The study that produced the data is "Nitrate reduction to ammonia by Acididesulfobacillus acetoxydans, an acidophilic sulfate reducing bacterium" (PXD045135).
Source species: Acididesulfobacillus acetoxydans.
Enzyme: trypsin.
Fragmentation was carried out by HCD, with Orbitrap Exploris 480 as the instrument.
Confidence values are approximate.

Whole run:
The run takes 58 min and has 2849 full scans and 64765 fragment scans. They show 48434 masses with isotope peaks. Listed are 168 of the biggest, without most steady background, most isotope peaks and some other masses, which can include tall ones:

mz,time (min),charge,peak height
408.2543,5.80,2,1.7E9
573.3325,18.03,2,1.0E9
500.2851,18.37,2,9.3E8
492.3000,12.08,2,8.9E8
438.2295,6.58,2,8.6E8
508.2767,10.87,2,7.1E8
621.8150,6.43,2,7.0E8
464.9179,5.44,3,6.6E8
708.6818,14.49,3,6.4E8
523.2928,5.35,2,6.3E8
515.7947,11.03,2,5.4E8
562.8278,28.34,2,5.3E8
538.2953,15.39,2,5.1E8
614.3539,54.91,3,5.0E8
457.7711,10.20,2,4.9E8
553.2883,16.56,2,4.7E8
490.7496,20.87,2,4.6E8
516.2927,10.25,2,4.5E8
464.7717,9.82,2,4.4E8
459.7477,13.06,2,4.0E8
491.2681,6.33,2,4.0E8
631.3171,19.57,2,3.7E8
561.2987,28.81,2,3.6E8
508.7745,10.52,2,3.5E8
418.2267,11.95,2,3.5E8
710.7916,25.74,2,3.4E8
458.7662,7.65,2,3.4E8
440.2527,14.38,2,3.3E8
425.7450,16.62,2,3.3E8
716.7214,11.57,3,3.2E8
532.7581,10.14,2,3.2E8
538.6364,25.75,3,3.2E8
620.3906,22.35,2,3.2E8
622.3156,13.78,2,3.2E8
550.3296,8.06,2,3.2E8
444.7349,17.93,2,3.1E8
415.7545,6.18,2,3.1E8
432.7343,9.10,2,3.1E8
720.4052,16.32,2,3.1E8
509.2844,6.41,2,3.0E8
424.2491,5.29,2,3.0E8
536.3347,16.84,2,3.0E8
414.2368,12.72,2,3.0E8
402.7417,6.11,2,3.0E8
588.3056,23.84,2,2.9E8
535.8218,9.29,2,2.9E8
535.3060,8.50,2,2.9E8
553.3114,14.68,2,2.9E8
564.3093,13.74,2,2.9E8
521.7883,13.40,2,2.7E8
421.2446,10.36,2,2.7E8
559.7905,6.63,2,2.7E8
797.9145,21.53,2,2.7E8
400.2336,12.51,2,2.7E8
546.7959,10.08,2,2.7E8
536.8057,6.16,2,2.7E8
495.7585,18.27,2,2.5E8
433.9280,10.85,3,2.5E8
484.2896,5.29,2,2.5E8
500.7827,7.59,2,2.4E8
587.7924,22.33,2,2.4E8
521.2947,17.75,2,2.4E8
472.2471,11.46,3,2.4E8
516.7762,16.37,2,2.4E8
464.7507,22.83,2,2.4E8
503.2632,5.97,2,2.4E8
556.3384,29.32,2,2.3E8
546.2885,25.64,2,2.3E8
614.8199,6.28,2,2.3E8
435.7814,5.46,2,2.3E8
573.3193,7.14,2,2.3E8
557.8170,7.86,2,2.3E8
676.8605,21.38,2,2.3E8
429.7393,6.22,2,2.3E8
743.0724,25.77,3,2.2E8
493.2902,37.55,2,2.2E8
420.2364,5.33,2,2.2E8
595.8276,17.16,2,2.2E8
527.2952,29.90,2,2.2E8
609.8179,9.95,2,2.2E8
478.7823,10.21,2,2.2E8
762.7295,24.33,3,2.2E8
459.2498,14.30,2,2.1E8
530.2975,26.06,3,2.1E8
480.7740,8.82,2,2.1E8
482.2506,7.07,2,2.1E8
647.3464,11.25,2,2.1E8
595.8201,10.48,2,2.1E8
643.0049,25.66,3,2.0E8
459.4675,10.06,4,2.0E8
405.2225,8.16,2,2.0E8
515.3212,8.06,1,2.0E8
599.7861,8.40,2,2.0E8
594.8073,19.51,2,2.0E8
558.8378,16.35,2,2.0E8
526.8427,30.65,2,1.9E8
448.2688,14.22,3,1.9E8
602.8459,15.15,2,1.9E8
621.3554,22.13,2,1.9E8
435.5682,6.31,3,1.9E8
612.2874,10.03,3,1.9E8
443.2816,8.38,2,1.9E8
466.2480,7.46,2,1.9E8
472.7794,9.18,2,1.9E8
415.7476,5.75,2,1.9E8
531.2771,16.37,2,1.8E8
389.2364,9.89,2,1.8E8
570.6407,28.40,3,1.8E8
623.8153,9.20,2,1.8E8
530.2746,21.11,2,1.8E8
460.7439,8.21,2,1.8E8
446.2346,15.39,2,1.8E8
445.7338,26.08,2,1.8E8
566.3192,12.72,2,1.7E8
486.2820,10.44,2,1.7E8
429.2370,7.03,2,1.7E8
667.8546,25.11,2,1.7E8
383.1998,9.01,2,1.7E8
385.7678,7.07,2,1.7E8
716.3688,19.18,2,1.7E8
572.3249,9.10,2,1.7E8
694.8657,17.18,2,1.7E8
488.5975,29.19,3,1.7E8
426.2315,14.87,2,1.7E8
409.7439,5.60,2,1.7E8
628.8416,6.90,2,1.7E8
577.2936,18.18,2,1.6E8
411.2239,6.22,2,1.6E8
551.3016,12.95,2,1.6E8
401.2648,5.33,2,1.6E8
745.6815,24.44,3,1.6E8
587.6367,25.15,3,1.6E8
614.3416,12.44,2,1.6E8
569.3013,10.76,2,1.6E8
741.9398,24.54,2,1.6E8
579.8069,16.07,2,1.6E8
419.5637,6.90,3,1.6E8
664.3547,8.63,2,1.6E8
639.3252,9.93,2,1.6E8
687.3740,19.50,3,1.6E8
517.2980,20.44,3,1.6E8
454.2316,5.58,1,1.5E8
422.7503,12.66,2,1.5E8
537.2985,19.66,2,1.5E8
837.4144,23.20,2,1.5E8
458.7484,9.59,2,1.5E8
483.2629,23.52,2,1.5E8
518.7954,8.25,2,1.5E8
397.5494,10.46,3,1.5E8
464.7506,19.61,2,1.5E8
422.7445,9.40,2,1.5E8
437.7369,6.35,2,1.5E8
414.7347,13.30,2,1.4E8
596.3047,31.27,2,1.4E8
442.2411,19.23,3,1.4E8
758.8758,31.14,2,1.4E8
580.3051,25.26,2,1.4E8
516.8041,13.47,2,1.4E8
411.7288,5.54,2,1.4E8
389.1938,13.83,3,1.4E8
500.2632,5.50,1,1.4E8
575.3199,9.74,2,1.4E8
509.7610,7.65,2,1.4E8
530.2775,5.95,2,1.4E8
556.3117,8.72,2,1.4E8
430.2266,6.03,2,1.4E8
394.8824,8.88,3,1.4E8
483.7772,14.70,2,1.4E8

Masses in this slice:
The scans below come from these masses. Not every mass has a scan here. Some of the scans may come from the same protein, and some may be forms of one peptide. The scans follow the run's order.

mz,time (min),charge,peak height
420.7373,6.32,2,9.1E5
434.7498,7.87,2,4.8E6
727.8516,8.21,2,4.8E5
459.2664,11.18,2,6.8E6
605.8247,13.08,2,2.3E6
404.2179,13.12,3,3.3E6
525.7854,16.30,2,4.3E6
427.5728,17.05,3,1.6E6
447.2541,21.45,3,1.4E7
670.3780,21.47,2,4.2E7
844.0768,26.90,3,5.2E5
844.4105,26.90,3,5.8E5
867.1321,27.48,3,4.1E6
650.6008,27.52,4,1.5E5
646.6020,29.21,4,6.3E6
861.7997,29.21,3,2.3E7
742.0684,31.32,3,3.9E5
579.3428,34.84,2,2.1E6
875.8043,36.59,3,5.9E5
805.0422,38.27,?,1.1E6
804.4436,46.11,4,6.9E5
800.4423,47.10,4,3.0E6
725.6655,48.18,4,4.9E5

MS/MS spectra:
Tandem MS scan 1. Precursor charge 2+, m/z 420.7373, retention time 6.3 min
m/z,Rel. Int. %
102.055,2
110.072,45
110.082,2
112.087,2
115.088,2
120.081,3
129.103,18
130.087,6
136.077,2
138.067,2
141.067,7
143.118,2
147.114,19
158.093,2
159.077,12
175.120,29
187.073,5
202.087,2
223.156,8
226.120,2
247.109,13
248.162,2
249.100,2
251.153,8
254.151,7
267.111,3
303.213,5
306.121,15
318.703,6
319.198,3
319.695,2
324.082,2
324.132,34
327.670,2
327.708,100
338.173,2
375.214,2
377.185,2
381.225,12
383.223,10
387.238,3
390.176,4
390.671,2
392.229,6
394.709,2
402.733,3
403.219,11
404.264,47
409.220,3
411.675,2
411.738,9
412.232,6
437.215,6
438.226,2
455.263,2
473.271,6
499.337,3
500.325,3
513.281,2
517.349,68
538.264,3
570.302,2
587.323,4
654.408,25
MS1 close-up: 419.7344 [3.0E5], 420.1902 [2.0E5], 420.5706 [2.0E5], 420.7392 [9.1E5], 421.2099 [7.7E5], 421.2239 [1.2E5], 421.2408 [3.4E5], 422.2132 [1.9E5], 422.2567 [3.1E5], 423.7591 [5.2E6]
Interpreted peaks:
102.055  imm(E)
110.072  imm(H)
112.087  imm(R-NH3)
158.093  y1-NH3
159.077  a2
175.120  y1
187.073  b2
223.156  int. HL-CO
249.100  int. EH-H2O
251.153  int. HL
267.111  int. EH
303.213  y2
306.121  b3-H2O
318.703  y5-H2O++
324.132  b3
327.708  y5++
383.223  y6-H2O++
387.238  y3-NH3
392.229  y6++
404.264  y3
409.220  a4
411.738  p-H2O++
437.215  b4
499.337  y4-H2O
500.325  y4-NH3
517.349  y4
538.264  b5
654.408  y5
Peptide: GEHLTKR
ID confidence: 0.90

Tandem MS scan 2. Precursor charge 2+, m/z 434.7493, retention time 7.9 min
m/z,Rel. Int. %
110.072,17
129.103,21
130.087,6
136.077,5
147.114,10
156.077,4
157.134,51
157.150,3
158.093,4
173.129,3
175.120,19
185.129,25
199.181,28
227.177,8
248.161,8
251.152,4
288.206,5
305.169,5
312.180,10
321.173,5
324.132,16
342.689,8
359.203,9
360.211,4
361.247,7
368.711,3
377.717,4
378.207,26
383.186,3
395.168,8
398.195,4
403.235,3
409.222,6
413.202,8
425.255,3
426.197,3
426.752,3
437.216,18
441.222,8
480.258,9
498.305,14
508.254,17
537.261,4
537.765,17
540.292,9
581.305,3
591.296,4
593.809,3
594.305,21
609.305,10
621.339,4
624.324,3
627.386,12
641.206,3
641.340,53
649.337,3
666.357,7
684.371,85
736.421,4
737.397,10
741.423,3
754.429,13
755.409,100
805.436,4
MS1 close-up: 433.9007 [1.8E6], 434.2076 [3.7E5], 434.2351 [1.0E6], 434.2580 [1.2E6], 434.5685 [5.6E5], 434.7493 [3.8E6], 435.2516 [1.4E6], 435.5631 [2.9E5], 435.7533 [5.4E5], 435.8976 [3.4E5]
Interpreted peaks:
110.072  imm(H)
129.103  y1-H2O
130.087  y1-NH3
147.114  y1
157.134  a2
185.129  b2
248.161  y2
251.152  int. HL
305.169  y5-H2O++
324.132  int. GEH
342.689  y6++
361.247  y3
378.207  y7++
395.168  int. AGEH
437.216  int. GEHL
480.258  a5
498.305  y4
508.254  b5
621.339  b6
666.357  y6-H2O
684.371  y6
737.397  y7-H2O
755.409  y7
Peptide: LAGEHLTK
ID confidence: 0.99

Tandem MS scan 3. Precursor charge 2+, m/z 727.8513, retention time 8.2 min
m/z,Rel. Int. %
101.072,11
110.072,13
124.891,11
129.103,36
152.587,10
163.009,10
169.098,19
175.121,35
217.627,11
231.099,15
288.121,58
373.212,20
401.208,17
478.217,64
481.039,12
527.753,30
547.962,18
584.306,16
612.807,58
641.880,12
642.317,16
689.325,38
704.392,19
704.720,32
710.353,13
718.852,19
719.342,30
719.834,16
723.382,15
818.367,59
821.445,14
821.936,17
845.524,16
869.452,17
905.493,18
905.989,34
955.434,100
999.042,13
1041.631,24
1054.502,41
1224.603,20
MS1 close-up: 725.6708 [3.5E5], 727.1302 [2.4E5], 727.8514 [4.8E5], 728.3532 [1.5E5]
Interpreted peaks:
110.072  imm(H)
175.121  y1
231.099  b2
288.121  b3
373.212  a4
401.208  b4
478.217  y8++
527.753  y9++
612.807  y11++
689.325  y6
718.852  p-H2O++
719.342  p-NH3++
818.367  y7
955.434  y8
1054.502  y9
1224.603  y11
Peptide: TEGLVHENEAAER
ID confidence: 0.99

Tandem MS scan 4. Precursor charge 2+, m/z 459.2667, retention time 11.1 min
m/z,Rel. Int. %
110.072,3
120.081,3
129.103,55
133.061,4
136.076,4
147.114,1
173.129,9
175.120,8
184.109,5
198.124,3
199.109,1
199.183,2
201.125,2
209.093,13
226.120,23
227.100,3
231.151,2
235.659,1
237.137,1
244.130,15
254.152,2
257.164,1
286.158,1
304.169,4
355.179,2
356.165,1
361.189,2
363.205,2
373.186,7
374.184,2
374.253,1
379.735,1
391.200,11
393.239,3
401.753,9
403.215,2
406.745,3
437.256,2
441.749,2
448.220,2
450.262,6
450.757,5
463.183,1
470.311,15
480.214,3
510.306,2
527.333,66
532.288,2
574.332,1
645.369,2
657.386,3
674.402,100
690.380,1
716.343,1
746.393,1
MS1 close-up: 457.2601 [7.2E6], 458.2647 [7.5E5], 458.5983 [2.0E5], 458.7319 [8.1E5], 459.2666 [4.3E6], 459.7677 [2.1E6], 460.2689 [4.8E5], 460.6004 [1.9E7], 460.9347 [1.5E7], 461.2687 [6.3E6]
Interpreted peaks:
120.081  imm(F)
175.120  y1
226.120  b2-H2O
235.659  y4++
244.130  b2
254.152  int. GPV
257.164  y2-NH3
363.205  a3
373.186  b3-H2O
391.200  b3
393.239  y7-NH3++
401.753  y7++
448.220  b4
450.262  p-H2O++
450.757  p-NH3++
470.311  y4
510.306  y5-NH3
527.333  y5
674.402  y6
Peptide: DKFGPVVR
ID confidence: 0.99

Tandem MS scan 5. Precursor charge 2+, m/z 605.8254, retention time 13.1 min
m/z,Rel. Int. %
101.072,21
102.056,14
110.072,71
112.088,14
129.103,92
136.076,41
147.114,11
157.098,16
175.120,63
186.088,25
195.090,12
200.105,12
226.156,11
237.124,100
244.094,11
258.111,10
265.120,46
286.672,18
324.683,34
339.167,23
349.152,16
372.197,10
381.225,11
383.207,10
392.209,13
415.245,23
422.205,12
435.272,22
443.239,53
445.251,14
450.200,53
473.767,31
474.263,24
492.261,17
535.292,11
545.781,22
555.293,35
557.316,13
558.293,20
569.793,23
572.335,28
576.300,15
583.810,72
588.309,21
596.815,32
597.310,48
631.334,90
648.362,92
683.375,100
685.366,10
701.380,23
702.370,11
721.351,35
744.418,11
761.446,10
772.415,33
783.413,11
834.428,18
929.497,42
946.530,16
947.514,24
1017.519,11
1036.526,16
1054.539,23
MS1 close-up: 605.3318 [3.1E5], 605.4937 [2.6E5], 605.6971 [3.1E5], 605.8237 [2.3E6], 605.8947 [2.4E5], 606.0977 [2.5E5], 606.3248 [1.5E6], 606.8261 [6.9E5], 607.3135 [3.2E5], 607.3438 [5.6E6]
Interpreted peaks:
101.072  imm(Q)
112.088  imm(R-NH3)
136.076  imm(Y)
175.120  y1
186.088  int. GQ
237.124  a2
265.120  b2
324.683  y5++
349.152  int. YGQ
381.225  y6++
422.205  a4
445.251  y7++
450.200  b4
473.767  y8++
555.293  y9++
596.815  p-H2O++
597.310  p-NH3++
631.334  y5-NH3
648.362  y5
744.418  y6-NH3
761.446  y6
929.497  y8-NH3
946.530  y8
1036.526  b9
Peptide: TYGQIPGYRR
ID confidence: 0.99

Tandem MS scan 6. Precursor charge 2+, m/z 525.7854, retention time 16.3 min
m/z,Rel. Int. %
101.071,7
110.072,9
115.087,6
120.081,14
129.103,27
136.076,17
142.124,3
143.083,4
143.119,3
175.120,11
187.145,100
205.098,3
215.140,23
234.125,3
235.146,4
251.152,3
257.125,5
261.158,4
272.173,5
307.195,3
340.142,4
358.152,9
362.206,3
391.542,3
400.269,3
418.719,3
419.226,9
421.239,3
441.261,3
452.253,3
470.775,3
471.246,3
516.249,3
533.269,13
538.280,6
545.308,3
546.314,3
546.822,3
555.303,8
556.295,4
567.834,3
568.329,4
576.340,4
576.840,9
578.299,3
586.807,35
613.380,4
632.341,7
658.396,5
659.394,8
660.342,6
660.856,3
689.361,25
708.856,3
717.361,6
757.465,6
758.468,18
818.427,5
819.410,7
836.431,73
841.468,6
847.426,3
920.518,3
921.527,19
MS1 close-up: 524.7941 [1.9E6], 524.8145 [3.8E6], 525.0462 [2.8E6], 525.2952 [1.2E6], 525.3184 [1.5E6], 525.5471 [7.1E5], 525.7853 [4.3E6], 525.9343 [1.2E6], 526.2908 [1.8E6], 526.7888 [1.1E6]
Interpreted peaks:
120.081  imm(F)
129.103  y1-H2O
187.145  a2
205.098  int. FG
215.140  b2
261.158  y2
362.206  b3
418.719  y8++
419.226  b4
516.249  y5-NH3
533.269  y5
632.341  b6
689.361  b7
818.427  y8-H2O
819.410  y8-NH3
836.431  y8
Peptide: TIFGVNGTNK
ID confidence: 0.99
Probable second peptide in the scan: GYHLYVGGNGGVKPR (3+, m/z 525.28): y1 175.120, y2 272.173, b3 358.152, y3 400.269, y6 613.380, y9 841.468

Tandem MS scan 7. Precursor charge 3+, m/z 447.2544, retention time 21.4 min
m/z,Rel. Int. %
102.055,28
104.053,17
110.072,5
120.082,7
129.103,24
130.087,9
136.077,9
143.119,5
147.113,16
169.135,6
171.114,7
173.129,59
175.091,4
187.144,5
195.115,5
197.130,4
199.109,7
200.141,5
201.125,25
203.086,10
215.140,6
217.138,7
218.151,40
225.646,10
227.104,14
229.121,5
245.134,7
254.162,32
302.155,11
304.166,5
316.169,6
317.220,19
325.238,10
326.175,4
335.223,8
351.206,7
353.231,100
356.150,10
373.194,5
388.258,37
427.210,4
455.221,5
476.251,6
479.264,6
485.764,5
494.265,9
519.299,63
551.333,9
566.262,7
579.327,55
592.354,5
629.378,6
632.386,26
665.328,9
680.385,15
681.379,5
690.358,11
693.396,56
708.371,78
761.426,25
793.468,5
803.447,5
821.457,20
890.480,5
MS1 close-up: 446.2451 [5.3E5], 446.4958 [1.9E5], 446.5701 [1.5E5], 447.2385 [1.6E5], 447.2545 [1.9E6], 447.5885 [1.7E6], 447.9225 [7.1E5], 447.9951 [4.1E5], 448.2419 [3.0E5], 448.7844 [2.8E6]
Interpreted peaks:
102.055  imm(E)
104.053  imm(M)
129.103  y1-H2O
130.087  y1-NH3
143.119  int. AV-CO
147.113  y1
169.135  int. PV-CO
171.114  int. AV
175.091  int. MA-CO
197.130  int. PV
199.109  int. PE-CO
200.141  y2-H2O
201.125  y2-NH3
203.086  int. MA
217.138  int. LM-CO
218.151  y2
225.646  b4++
227.104  int. PE
245.134  int. LM
254.162  b2
302.155  int. MAV
316.169  int. LMA
317.220  y3
325.238  a3
326.175  int. VPE
335.223  b3-H2O
353.231  b3
356.150  int. PEE
373.194  int. MAVA
388.258  y4
494.265  y9++
519.299  y5
551.333  a5
579.327  b5
632.386  y6
690.358  b6-H2O
708.371  b6
761.426  y7
803.447  b7-H2O
821.457  b7
Peptide: RPVPEELMAVAK
ID confidence: 0.99

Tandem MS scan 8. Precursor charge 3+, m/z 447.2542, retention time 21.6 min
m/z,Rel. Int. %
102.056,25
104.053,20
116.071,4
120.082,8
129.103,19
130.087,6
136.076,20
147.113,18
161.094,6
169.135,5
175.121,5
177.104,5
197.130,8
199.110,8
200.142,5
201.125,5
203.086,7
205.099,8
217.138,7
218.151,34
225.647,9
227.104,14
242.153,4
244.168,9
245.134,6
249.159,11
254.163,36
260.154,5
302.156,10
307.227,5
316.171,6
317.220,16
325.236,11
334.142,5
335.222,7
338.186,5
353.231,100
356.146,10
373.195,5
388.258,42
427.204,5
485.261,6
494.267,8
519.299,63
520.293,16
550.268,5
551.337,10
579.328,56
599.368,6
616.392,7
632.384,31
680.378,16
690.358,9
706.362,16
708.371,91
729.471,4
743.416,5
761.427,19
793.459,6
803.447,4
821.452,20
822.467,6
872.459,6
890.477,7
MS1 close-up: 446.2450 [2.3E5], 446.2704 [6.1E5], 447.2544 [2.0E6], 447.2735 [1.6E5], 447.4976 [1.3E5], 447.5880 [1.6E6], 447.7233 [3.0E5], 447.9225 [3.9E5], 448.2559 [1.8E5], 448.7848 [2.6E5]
The same precursor as scan 7 and at about the same time. Shared peaks include scan 7's y1, y2, y3, y4, y5, y6, y7 and y9++.
Interpreted peaks:
102.056  imm(E)
104.053  imm(M)
129.103  y1-H2O
130.087  y1-NH3
147.113  y1
169.135  int. PV-CO
197.130  int. PV
199.110  int. PE-CO
200.142  y2-H2O
201.125  y2-NH3
203.086  int. MA
217.138  int. LM-CO
218.151  y2
225.647  b4++
227.104  int. PE
242.153  int. AVA
245.134  int. LM
254.163  b2
260.154  y5++
302.156  int. MAV
316.171  int. LMA
317.220  y3
325.236  a3
335.222  b3-H2O
353.231  b3
356.146  int. PEE
373.195  int. MAVA
388.258  y4
485.261  y9-H2O++
494.267  y9++
519.299  y5
551.337  a5
579.328  b5
632.384  y6
680.378  a6
690.358  b6-H2O
708.371  b6
743.416  y7-H2O
761.427  y7
793.459  a7
803.447  b7-H2O
821.452  b7
872.459  y8-H2O
890.477  y8
Peptide: RPVPEELMAVAK
ID confidence: 0.99

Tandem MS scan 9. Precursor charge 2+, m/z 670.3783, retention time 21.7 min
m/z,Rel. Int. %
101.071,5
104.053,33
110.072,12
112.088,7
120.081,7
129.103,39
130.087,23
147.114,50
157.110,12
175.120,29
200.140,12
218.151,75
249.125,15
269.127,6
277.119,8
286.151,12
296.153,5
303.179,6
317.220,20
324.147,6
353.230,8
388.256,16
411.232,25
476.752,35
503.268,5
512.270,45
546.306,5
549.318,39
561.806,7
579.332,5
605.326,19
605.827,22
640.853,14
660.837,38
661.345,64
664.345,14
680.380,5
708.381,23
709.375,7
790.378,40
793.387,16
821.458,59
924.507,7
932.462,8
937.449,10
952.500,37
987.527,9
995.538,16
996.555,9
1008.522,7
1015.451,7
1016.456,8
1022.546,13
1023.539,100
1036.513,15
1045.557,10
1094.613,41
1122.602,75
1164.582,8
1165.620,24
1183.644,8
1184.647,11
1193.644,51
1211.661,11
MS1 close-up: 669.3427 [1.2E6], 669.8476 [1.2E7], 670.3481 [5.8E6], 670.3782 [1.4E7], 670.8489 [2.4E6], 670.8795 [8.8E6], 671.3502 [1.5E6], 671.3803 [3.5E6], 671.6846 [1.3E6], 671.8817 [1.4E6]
The same neutral mass as scan 7, at another charge and at about the same time. Recurring here: that scan's b3, b5, b6, b7, y1, y2, y3 and y4.
Interpreted peaks:
104.053  imm(M)
112.088  imm(R-NH3)
129.103  y1-H2O
130.087  y1-NH3
147.114  y1
200.140  y2-H2O
218.151  y2
317.220  y3
353.230  b3
388.256  y4
411.232  b7++
476.752  b8++
503.268  b9-H2O++
512.270  b9++
561.806  b10++
579.332  b5
680.380  a6
708.381  b6
821.458  b7
924.507  a8
952.500  b8
987.527  y9
995.538  a9
1023.539  b9
1094.613  a10
1122.602  b10
1183.644  y11
1184.647  y11 iso1
1193.644  b11
Peptide: RPVPEELMAVAK
ID confidence: 0.99
Probable second peptide in the scan: EFLREDFVQR (2+, m/z 669.85): y1 175.120, b2 277.119, y2 303.179, b4 546.306, y4 549.318, y5 664.345, b6 790.378, y6 793.387, b7 937.449, b8 1036.513, b9 1164.582

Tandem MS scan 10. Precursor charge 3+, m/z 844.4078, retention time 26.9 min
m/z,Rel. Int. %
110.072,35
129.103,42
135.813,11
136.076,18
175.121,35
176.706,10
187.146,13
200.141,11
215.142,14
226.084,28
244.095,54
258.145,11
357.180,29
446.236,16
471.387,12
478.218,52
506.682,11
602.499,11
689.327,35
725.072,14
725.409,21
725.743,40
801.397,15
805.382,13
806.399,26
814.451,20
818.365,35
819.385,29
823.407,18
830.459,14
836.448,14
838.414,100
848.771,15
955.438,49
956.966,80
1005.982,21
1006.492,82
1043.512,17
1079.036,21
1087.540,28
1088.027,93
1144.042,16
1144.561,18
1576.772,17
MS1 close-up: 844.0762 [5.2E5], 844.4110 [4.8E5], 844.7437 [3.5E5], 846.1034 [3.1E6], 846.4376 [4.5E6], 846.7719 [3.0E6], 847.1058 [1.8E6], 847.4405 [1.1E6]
Interpreted peaks: -
Peptide: none found

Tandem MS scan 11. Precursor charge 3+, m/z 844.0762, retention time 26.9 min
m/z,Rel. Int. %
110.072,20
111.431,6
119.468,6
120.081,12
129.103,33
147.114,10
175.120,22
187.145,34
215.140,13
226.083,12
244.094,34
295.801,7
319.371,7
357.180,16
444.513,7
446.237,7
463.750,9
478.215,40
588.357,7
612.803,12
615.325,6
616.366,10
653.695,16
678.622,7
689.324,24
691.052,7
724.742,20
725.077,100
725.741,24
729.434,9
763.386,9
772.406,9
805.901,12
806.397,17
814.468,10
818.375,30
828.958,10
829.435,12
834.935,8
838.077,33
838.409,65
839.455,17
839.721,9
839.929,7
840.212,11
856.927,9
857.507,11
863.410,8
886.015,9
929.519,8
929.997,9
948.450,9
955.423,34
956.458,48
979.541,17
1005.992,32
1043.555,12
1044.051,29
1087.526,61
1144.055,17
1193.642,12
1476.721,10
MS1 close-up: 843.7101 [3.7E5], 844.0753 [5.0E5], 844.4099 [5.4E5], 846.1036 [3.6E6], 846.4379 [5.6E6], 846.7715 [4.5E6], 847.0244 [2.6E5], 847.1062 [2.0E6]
Compared with scan 3, the neutral mass is about 1075.52 Da heavier. Shared peaks include scan 3's y1, y6, y7, y8, y8++ and y11++. Shifted by that mass: scan 3's b4 to 1476.721 (b12 here).
Interpreted peaks:
110.072  imm(H)
175.120  y1
226.083  b2-H2O
244.094  b2
357.180  b3
446.237  y4
478.215  y8++
612.803  y11++
689.324  y6
805.901  y14++
806.397  y14++ iso1
818.375  y7
838.077  p-H2O+++
838.409  p-NH3+++
856.927  b14++
863.410  y15++
955.423  y8
956.458  y16++
1005.992  y17++
1087.526  y18++
1144.055  y19++
1476.721  b12
Peptide: ENLYVWDRTEGLVHENEAAER
ID confidence: 0.99

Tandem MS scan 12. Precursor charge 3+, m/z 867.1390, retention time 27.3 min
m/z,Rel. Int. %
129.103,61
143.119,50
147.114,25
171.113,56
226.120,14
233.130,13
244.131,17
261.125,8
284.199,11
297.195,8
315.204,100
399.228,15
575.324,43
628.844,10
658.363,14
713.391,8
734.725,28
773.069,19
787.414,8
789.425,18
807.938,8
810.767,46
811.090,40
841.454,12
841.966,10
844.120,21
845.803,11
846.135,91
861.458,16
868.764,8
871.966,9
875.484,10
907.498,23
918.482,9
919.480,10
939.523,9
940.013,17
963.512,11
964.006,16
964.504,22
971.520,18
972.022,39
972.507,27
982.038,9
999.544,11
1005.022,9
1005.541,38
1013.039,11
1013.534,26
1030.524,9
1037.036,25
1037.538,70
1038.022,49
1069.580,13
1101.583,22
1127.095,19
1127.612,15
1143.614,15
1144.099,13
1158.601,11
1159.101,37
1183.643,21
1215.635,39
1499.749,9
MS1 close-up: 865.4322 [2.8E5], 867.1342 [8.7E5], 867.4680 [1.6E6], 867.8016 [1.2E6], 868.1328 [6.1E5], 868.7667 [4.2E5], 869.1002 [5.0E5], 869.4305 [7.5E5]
Interpreted peaks:
129.103  y1-H2O
143.119  a2
147.114  y1
171.113  b2
284.199  b3
297.195  y3-H2O
315.204  y3
399.228  b4
575.324  y5
658.363  b6
787.414  b7
841.454  b15++
845.803  p-CH4SO+++
861.458  p-NH3+++
918.482  y8
919.480  y8 iso1
939.523  y17-CH4SO++
963.512  b17++
964.006  b17++ iso1
964.504  b17++ iso2
971.520  y17++
972.022  y17++ iso1
1013.039  b18++
1013.534  b18++ iso1
1037.036  y18++
1158.601  y20++
1183.643  y11-CH4SO
Peptide: AVLDKMEAQLRPVETPM(+15.99)VPYPAK
ID confidence: 0.90

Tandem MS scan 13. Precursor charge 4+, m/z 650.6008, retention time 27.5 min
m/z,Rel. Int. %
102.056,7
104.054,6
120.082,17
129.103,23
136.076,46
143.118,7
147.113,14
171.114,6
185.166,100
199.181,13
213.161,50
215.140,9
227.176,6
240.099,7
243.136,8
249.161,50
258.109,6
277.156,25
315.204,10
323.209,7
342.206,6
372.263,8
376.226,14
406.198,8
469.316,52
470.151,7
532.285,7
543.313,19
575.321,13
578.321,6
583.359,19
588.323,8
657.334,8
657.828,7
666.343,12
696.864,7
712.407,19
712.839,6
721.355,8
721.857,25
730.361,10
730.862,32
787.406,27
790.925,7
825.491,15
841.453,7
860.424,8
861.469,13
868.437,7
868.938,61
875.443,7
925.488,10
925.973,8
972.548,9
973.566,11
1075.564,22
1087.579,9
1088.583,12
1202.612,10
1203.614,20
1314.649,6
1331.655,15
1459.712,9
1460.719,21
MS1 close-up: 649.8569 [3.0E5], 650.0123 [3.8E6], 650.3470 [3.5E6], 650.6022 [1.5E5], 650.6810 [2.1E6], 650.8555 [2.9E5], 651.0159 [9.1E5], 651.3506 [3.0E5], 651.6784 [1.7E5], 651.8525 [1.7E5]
Same neutral mass as scan 12, in a different charge state and at about the same time. Shared peaks include that scan's b2, b7, b15++, y1, y3 and y5.
Interpreted peaks:
102.056  imm(E)
104.054  imm(M)
129.103  y1-H2O
136.076  imm(Y)
143.118  a2
147.113  y1
171.114  b2
315.204  y3
575.321  y5
787.406  b7
790.925  b14++
841.453  b15++
Peptide: AVLDKMEAQLRPVETPM(+15.99)VPYPAK
ID confidence: 0.90
Probable second peptide in the scan: VLYIEQDDFLENPPKK (3+, m/z 650.01): b2 213.161, y3 372.263, b3 376.226, y4 469.316, y5 583.359, y7 825.491, y8 972.548, y9 1087.579, y10 1202.612, y12 1459.712

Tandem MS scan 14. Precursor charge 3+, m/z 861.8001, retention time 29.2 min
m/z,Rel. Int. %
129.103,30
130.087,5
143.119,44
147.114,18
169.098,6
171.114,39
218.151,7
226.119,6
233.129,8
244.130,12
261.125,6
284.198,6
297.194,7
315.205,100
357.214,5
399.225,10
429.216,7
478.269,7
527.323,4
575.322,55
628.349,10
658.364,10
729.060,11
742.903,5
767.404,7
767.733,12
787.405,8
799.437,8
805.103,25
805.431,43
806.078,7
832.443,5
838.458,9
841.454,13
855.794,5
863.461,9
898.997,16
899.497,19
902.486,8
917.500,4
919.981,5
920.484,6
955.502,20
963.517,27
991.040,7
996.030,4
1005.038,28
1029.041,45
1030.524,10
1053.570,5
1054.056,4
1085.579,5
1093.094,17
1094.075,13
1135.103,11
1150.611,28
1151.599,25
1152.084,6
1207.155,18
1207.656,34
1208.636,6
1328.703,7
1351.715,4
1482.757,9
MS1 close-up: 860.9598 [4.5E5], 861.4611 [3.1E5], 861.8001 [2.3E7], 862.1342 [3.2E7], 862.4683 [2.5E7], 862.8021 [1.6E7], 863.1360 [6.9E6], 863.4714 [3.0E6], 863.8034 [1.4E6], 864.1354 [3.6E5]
Relative to scan 13, the neutral mass is about 16.00 Da lighter. Shared peaks include that scan's b2, b7, b15++, y1, y3 and y5.
Interpreted peaks:
129.103  y1-H2O
130.087  y1-NH3
143.119  a2
147.114  y1
169.098  int. PA
171.114  b2
218.151  y2
233.129  int. PY-CO
244.130  int. DK
261.125  int. PY
284.198  b3
297.194  y3-H2O
315.205  y3
357.214  int. LDK
399.225  b4
429.216  int. TPMV
478.269  y4
527.323  b5
575.322  y5
628.349  b11++
658.364  b6
742.903  y13++
767.404  y20+++
767.733  y20+++ iso1
787.405  b7
799.437  y14++
805.103  y21+++
805.431  y7
832.443  b15-H2O++
841.454  b15++
855.794  p-H2O+++
898.997  y16++
899.497  y16++ iso1
902.486  y8
955.502  b17++
963.517  y17++
996.030  b18-H2O++
1005.038  b18++
1029.041  y18++
1053.570  b19++
1093.094  y19++
1135.103  b20++
1150.611  y20++
1207.155  y21++
1207.656  y21++ iso1
1328.703  y12
Peptide: AVLDKMEAQLRPVETPMVPYPAK
ID confidence: 0.99

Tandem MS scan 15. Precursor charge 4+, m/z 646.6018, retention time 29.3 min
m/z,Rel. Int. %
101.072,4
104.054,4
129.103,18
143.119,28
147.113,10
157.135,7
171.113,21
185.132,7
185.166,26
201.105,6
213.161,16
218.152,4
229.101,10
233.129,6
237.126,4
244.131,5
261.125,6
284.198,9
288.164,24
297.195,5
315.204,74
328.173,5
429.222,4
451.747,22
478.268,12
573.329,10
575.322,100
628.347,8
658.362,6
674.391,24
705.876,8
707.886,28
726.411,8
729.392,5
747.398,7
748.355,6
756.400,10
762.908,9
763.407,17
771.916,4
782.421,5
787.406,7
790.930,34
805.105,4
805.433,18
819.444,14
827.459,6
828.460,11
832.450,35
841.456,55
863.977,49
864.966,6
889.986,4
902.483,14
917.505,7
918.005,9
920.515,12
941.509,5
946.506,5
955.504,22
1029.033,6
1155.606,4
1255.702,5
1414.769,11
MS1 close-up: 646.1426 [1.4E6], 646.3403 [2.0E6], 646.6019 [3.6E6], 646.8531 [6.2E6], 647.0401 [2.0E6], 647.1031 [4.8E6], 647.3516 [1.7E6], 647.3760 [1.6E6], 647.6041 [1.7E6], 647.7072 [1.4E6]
Same neutral mass as scan 14, at another charge and at about the same time. Recurring here: scan 14's y2, y3, y4, y5, y7, y8, y18++ and y21+++.
Interpreted peaks:
101.072  imm(Q)
104.054  imm(M)
129.103  y1-H2O
143.119  a2
147.113  y1
171.113  b2
185.166  int. VL-CO
201.105  int. PM-CO
213.161  int. VL
218.152  y2
229.101  int. PM
233.129  int. PY-CO
244.131  int. DK
261.125  int. PY
284.198  b3
288.164  y5++
297.195  y3-H2O
315.204  y3
328.173  int. PMV
429.222  int. TPMV
451.747  y8++
478.268  y4
575.322  y5
628.347  b11++
658.362  b6
674.391  y6
726.411  b13++
782.421  b14-NH3++
787.406  b7
790.930  b14++
805.105  y21+++
805.433  y7
832.450  b15-H2O++
841.456  b15++
889.986  b16++
902.483  y8
946.506  b17-H2O++
955.504  b17++
1029.033  y18++
1255.702  b11
Peptide: AVLDKMEAQLRPVETPMVPYPAK
ID confidence: 0.99

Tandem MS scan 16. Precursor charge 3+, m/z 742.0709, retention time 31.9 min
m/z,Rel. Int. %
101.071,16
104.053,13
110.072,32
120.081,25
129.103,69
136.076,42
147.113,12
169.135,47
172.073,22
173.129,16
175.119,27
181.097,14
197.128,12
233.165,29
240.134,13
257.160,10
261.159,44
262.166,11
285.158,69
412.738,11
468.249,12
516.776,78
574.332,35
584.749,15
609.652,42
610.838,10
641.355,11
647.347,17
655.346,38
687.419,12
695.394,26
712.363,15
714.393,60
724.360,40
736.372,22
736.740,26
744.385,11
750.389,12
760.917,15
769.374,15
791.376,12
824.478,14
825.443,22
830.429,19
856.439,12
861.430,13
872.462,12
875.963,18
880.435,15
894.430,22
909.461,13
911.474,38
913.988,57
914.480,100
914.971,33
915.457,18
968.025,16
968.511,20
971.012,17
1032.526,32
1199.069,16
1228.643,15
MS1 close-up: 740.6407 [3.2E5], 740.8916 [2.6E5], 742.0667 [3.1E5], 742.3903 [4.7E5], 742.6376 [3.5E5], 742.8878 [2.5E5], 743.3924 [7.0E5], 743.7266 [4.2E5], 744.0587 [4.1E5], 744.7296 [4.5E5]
Interpreted peaks:
110.072  imm(H)
136.076  imm(Y)
172.073  b2
175.119  y1
257.160  a3
285.158  b3
412.738  y8++
574.332  y6
647.347  y18+++
687.419  y7
769.374  b14++
824.478  y8
856.439  y16-H2O++
913.988  y17++
968.511  b9-H2O
Peptide: NGIIPAKYEDDALHIAAASVR
ID confidence: 0.90

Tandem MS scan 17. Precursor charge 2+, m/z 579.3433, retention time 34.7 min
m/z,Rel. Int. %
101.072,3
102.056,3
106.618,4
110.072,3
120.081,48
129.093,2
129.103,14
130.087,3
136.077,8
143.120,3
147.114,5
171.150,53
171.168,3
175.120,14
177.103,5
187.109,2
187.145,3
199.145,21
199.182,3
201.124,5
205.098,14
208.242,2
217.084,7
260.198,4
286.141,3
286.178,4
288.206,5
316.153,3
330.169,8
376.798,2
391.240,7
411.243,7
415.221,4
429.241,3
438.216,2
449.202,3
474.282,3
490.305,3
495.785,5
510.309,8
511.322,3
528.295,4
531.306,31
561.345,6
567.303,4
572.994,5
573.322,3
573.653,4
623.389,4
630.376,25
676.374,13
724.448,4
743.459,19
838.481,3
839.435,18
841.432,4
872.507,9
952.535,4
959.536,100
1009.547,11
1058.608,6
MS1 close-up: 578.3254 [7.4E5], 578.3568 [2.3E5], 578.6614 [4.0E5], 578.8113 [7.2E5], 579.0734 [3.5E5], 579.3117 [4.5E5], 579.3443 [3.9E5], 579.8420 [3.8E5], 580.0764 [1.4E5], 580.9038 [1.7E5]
Interpreted peaks:
102.056  imm(E)
171.150  a2
175.120  y1
187.109  int. VS
199.145  b2
217.084  int. SE
286.178  b3
288.206  y2
316.153  int. VSE
330.169  int. SEL
415.221  b4
474.282  y3
531.306  y4
630.376  y5
743.459  y6
872.507  y7
959.536  y8
1058.608  y9
Peptide: VVSELVGWLR
ID confidence: 0.99
Probable second peptide in the scan: FGLYDAVMLK (2+, m/z 578.81): y1 147.114, b2 205.098, y2 260.198, y3 391.240, y5 561.345, y6 676.374, y7 839.435, y9 1009.547

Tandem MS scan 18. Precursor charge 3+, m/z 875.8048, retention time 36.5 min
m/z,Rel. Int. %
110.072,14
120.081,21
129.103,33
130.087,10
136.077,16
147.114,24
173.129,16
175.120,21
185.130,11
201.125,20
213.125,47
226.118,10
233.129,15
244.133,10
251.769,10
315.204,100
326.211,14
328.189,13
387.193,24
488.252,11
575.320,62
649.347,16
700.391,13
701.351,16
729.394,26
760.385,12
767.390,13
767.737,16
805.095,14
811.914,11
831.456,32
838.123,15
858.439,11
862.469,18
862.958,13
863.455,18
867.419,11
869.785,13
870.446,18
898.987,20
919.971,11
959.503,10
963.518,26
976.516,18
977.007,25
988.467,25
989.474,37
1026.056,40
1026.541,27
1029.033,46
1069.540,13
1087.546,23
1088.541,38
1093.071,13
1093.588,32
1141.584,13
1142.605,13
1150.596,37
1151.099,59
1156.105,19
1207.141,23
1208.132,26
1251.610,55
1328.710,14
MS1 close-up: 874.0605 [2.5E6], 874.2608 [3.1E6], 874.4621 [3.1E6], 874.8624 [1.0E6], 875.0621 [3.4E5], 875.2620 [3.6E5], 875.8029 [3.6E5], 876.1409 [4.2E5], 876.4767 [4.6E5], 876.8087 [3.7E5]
Relative to scan 14, the neutral mass is about 42.01 Da heavier. The peaks in common include that scan's y12, y16++, y17++, y18++, y19++, y20++, y21++ and y21+++. Shifted by that mass, divided by the ion's charge: that scan's b2 to 213.125, b3 to 326.211, b11++ to 649.347, b15++ to 862.469, b17++ to 976.516.
Interpreted peaks:
129.103  y1-H2O
130.087  y1-NH3
136.077  imm(Y)
147.114  y1
185.130  a2
201.125  y2-NH3
213.125  b2
315.204  y3
326.211  b3
328.189  int. VLD
488.252  int. LDKM
575.320  y5
649.347  b11++
805.095  y21+++
838.123  y22+++
862.469  b15++
863.455  y15++
869.785  p-H2O+++
898.987  y16++
963.518  y17++
976.516  b17++
1026.056  b18++
1029.033  y18++
1093.071  y19++
1141.584  b10
1150.596  y20++
1151.099  y20++ iso1
1156.105  b20++
1207.141  y21++
1328.710  y12
Peptide: (+42.01)-AVLDKMEAQLRPVETPMVPYPAK
ID confidence: 0.99

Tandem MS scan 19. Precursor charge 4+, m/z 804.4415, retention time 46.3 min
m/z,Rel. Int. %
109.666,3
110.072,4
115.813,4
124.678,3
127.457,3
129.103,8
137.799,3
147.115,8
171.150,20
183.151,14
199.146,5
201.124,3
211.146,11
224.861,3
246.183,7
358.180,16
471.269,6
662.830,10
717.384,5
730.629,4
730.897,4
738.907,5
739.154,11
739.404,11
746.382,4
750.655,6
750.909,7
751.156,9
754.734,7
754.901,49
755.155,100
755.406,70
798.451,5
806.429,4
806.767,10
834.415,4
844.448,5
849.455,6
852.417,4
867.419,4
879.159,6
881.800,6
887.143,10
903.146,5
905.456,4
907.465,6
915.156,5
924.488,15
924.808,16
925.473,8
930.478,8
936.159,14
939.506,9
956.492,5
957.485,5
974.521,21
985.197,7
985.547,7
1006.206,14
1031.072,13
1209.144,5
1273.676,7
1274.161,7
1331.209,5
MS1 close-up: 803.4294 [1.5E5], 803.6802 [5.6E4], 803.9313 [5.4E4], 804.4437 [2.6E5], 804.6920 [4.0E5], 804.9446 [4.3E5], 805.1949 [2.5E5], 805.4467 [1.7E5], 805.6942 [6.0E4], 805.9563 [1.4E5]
Interpreted peaks:
110.072  imm(H)
129.103  y1-H2O
147.115  y1
171.150  a2
199.146  b2
246.183  y2
358.180  int. PLM(+15.99)
471.269  int. PLM(+15.99)I
754.901  y27++++
755.155  y27++++ iso1
755.406  y27++++ iso2
798.451  b7
806.429  y22+++
806.767  y22+++ iso1
849.455  y23+++
887.143  y24+++
930.478  y17-NH3++
936.159  y25+++
974.521  y18++
1006.206  y27+++
1031.072  y19++
1209.144  y22++
1273.676  y23++
Peptide: VVPLM(+15.99)IEENILAEAERVAQSHNGPILEVK
ID confidence: 0.90

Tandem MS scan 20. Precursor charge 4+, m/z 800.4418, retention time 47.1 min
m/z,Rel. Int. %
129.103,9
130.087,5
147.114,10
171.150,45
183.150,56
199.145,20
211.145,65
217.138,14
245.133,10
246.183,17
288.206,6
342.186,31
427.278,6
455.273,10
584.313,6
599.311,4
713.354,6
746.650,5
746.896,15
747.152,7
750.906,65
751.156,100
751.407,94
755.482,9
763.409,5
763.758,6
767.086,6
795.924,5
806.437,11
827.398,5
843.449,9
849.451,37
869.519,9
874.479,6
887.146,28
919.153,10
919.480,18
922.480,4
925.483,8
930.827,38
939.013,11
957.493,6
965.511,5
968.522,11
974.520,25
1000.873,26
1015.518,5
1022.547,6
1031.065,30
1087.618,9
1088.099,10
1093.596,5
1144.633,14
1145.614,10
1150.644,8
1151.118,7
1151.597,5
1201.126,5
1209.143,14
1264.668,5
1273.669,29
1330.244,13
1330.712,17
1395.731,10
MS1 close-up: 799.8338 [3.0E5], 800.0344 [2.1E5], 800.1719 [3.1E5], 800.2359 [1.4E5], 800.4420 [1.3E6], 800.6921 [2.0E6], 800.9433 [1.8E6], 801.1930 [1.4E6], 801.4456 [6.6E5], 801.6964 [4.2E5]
Relative to scan 19, this peptide measures about 16.00 Da lighter. Shared peaks include that scan's y2, y18++, y19++, y22++, y22+++, y23++, y23+++ and y24+++. Moved by the same mass, divided by the ion's charge: scan 19's y25+++ to 930.827, y27+++ to 1000.873, y27++++ to 750.906.
Interpreted peaks:
129.103  y1-H2O
130.087  y1-NH3
147.114  y1
171.150  a2
199.145  b2
246.183  y2
342.186  int. PLM
455.273  int. PLMI
584.313  int. PLMIE
713.354  int. PLMIEE
750.906  y27++++
751.156  y27++++ iso1
751.407  y27++++ iso2
755.482  y7
763.409  y21+++
795.924  p-H2O++++
806.437  y22+++
849.451  y23+++
869.519  y8
874.479  y16++
887.146  y24+++
930.827  y25+++
939.013  y17++
965.511  y18-H2O++
968.522  y26+++
974.520  y18++
1000.873  y27+++
1022.547  y19-NH3++
1031.065  y19++
1087.618  y20++
1088.099  b20-H2O++
1093.596  y10
1144.633  y21++
1209.143  y22++
1264.668  y23-H2O++
1273.669  y23++
1395.731  y25++
Peptide: VVPLMIEENILAEAERVAQSHNGPILEVK
ID confidence: 0.99

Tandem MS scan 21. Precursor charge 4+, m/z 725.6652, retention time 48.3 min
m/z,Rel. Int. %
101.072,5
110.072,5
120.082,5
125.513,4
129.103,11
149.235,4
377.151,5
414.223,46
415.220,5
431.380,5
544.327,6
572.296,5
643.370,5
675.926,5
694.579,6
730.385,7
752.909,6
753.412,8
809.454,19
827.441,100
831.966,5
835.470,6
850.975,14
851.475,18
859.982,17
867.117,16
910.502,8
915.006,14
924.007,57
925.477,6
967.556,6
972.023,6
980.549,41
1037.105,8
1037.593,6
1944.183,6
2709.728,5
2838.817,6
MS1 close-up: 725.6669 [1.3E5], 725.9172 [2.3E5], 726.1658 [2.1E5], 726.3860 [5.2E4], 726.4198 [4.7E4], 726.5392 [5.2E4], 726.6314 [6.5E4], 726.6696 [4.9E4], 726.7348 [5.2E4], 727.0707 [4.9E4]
Interpreted peaks:
101.072  imm(Q)
110.072  imm(H)
414.223  y8++
544.327  y5
730.385  y7
752.909  b14++
753.412  b14++ iso1
809.454  b15++
827.441  y8
850.975  b16-H2O++
851.475  b16-NH3++
859.982  b16++
915.006  b17-H2O++
924.007  b17++
972.023  b18-NH3++
980.549  b18++
1037.105  b19++
Peptide: IRVEDAVGSVLLHDLTQILPGESKGPR
ID confidence: 0.90

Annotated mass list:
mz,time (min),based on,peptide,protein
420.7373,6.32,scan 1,GEHLTKR,Molybdopterin molybdenumtransferase (A0A8S0Y3B0)
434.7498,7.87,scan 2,LAGEHLTK,Molybdopterin molybdenumtransferase (A0A8S0Y3B0)
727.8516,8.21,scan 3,TEGLVHENEAAER,Molybdopterin molybdenumtransferase (A0A8S0Y3B0)
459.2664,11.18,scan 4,DKFGPVVR,Molybdopterin molybdenumtransferase (A0A8S0Y3B0)
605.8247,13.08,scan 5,TYGQIPGYRR,Uncharacterized protein (A0A8S0WXG5)
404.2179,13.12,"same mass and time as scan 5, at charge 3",TYGQIPGYRR,Uncharacterized protein (A0A8S0WXG5)
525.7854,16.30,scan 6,TIFGVNGTNK,PIN domain protein (A0A8S0XBJ9)
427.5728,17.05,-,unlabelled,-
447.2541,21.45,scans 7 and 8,RPVPEELMAVAK,Uncharacterized protein (A0A8S0WXG5)
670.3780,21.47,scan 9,RPVPEELMAVAK,Uncharacterized protein (A0A8S0WXG5)
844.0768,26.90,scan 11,ENLYVWDRTEGLVHENEAAER,Molybdopterin molybdenumtransferase (A0A8S0Y3B0)
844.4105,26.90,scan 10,unlabelled,-
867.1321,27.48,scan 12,AVLDKMEAQLRPVETPM(+15.99)VPYPAK,Uncharacterized protein (A0A8S0WXG5)
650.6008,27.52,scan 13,AVLDKMEAQLRPVETPM(+15.99)VPYPAK,Uncharacterized protein (A0A8S0WXG5)
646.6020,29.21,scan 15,AVLDKMEAQLRPVETPMVPYPAK,Uncharacterized protein (A0A8S0WXG5)
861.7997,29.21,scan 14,AVLDKMEAQLRPVETPMVPYPAK,Uncharacterized protein (A0A8S0WXG5)
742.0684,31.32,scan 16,NGIIPAKYEDDALHIAAASVR,PIN domain protein (A0A8S0XBJ9)
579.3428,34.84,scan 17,VVSELVGWLR,Uncharacterized protein (A0A8S0WXG5)
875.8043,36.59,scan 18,(+42.01)-AVLDKMEAQLRPVETPMVPYPAK,Uncharacterized protein (A0A8S0WXG5)
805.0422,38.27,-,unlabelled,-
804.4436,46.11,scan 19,VVPLM(+15.99)IEENILAEAERVAQSHNGPILEVK,Molybdopterin molybdenumtransferase (A0A8S0Y3B0)
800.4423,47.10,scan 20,VVPLMIEENILAEAERVAQSHNGPILEVK,Molybdopterin molybdenumtransferase (A0A8S0Y3B0)
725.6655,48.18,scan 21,IRVEDAVGSVLLHDLTQILPGESKGPR,Molybdopterin molybdenumtransferase (A0A8S0Y3B0)

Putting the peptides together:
- Scans 1, 2, 3, 4, 11, 19, 20 and 21: 7 peptides of Molybdopterin molybdenumtransferase (DEACI_2566, A0A8S0Y3B0). These scans cover residues 4-30, 51-71, 139-167, 190-197 and 306-314 of its 340 residues.
- Scans 5, 7, 8, 9, 12, 13, 14, 15, 17 and 18: 4 peptides of Uncharacterized protein (DEACI_1604, A0A8S0WXG5). These scans cover residues 2-24, 69-78, 198-209 and 216-225 of its 227 residues.
- Scans 6 and 16: 2 peptides of PIN domain protein (DEACI_1935, A0A8S0XBJ9). These scans cover residues 91-111 and 129-138 of its 160 residues.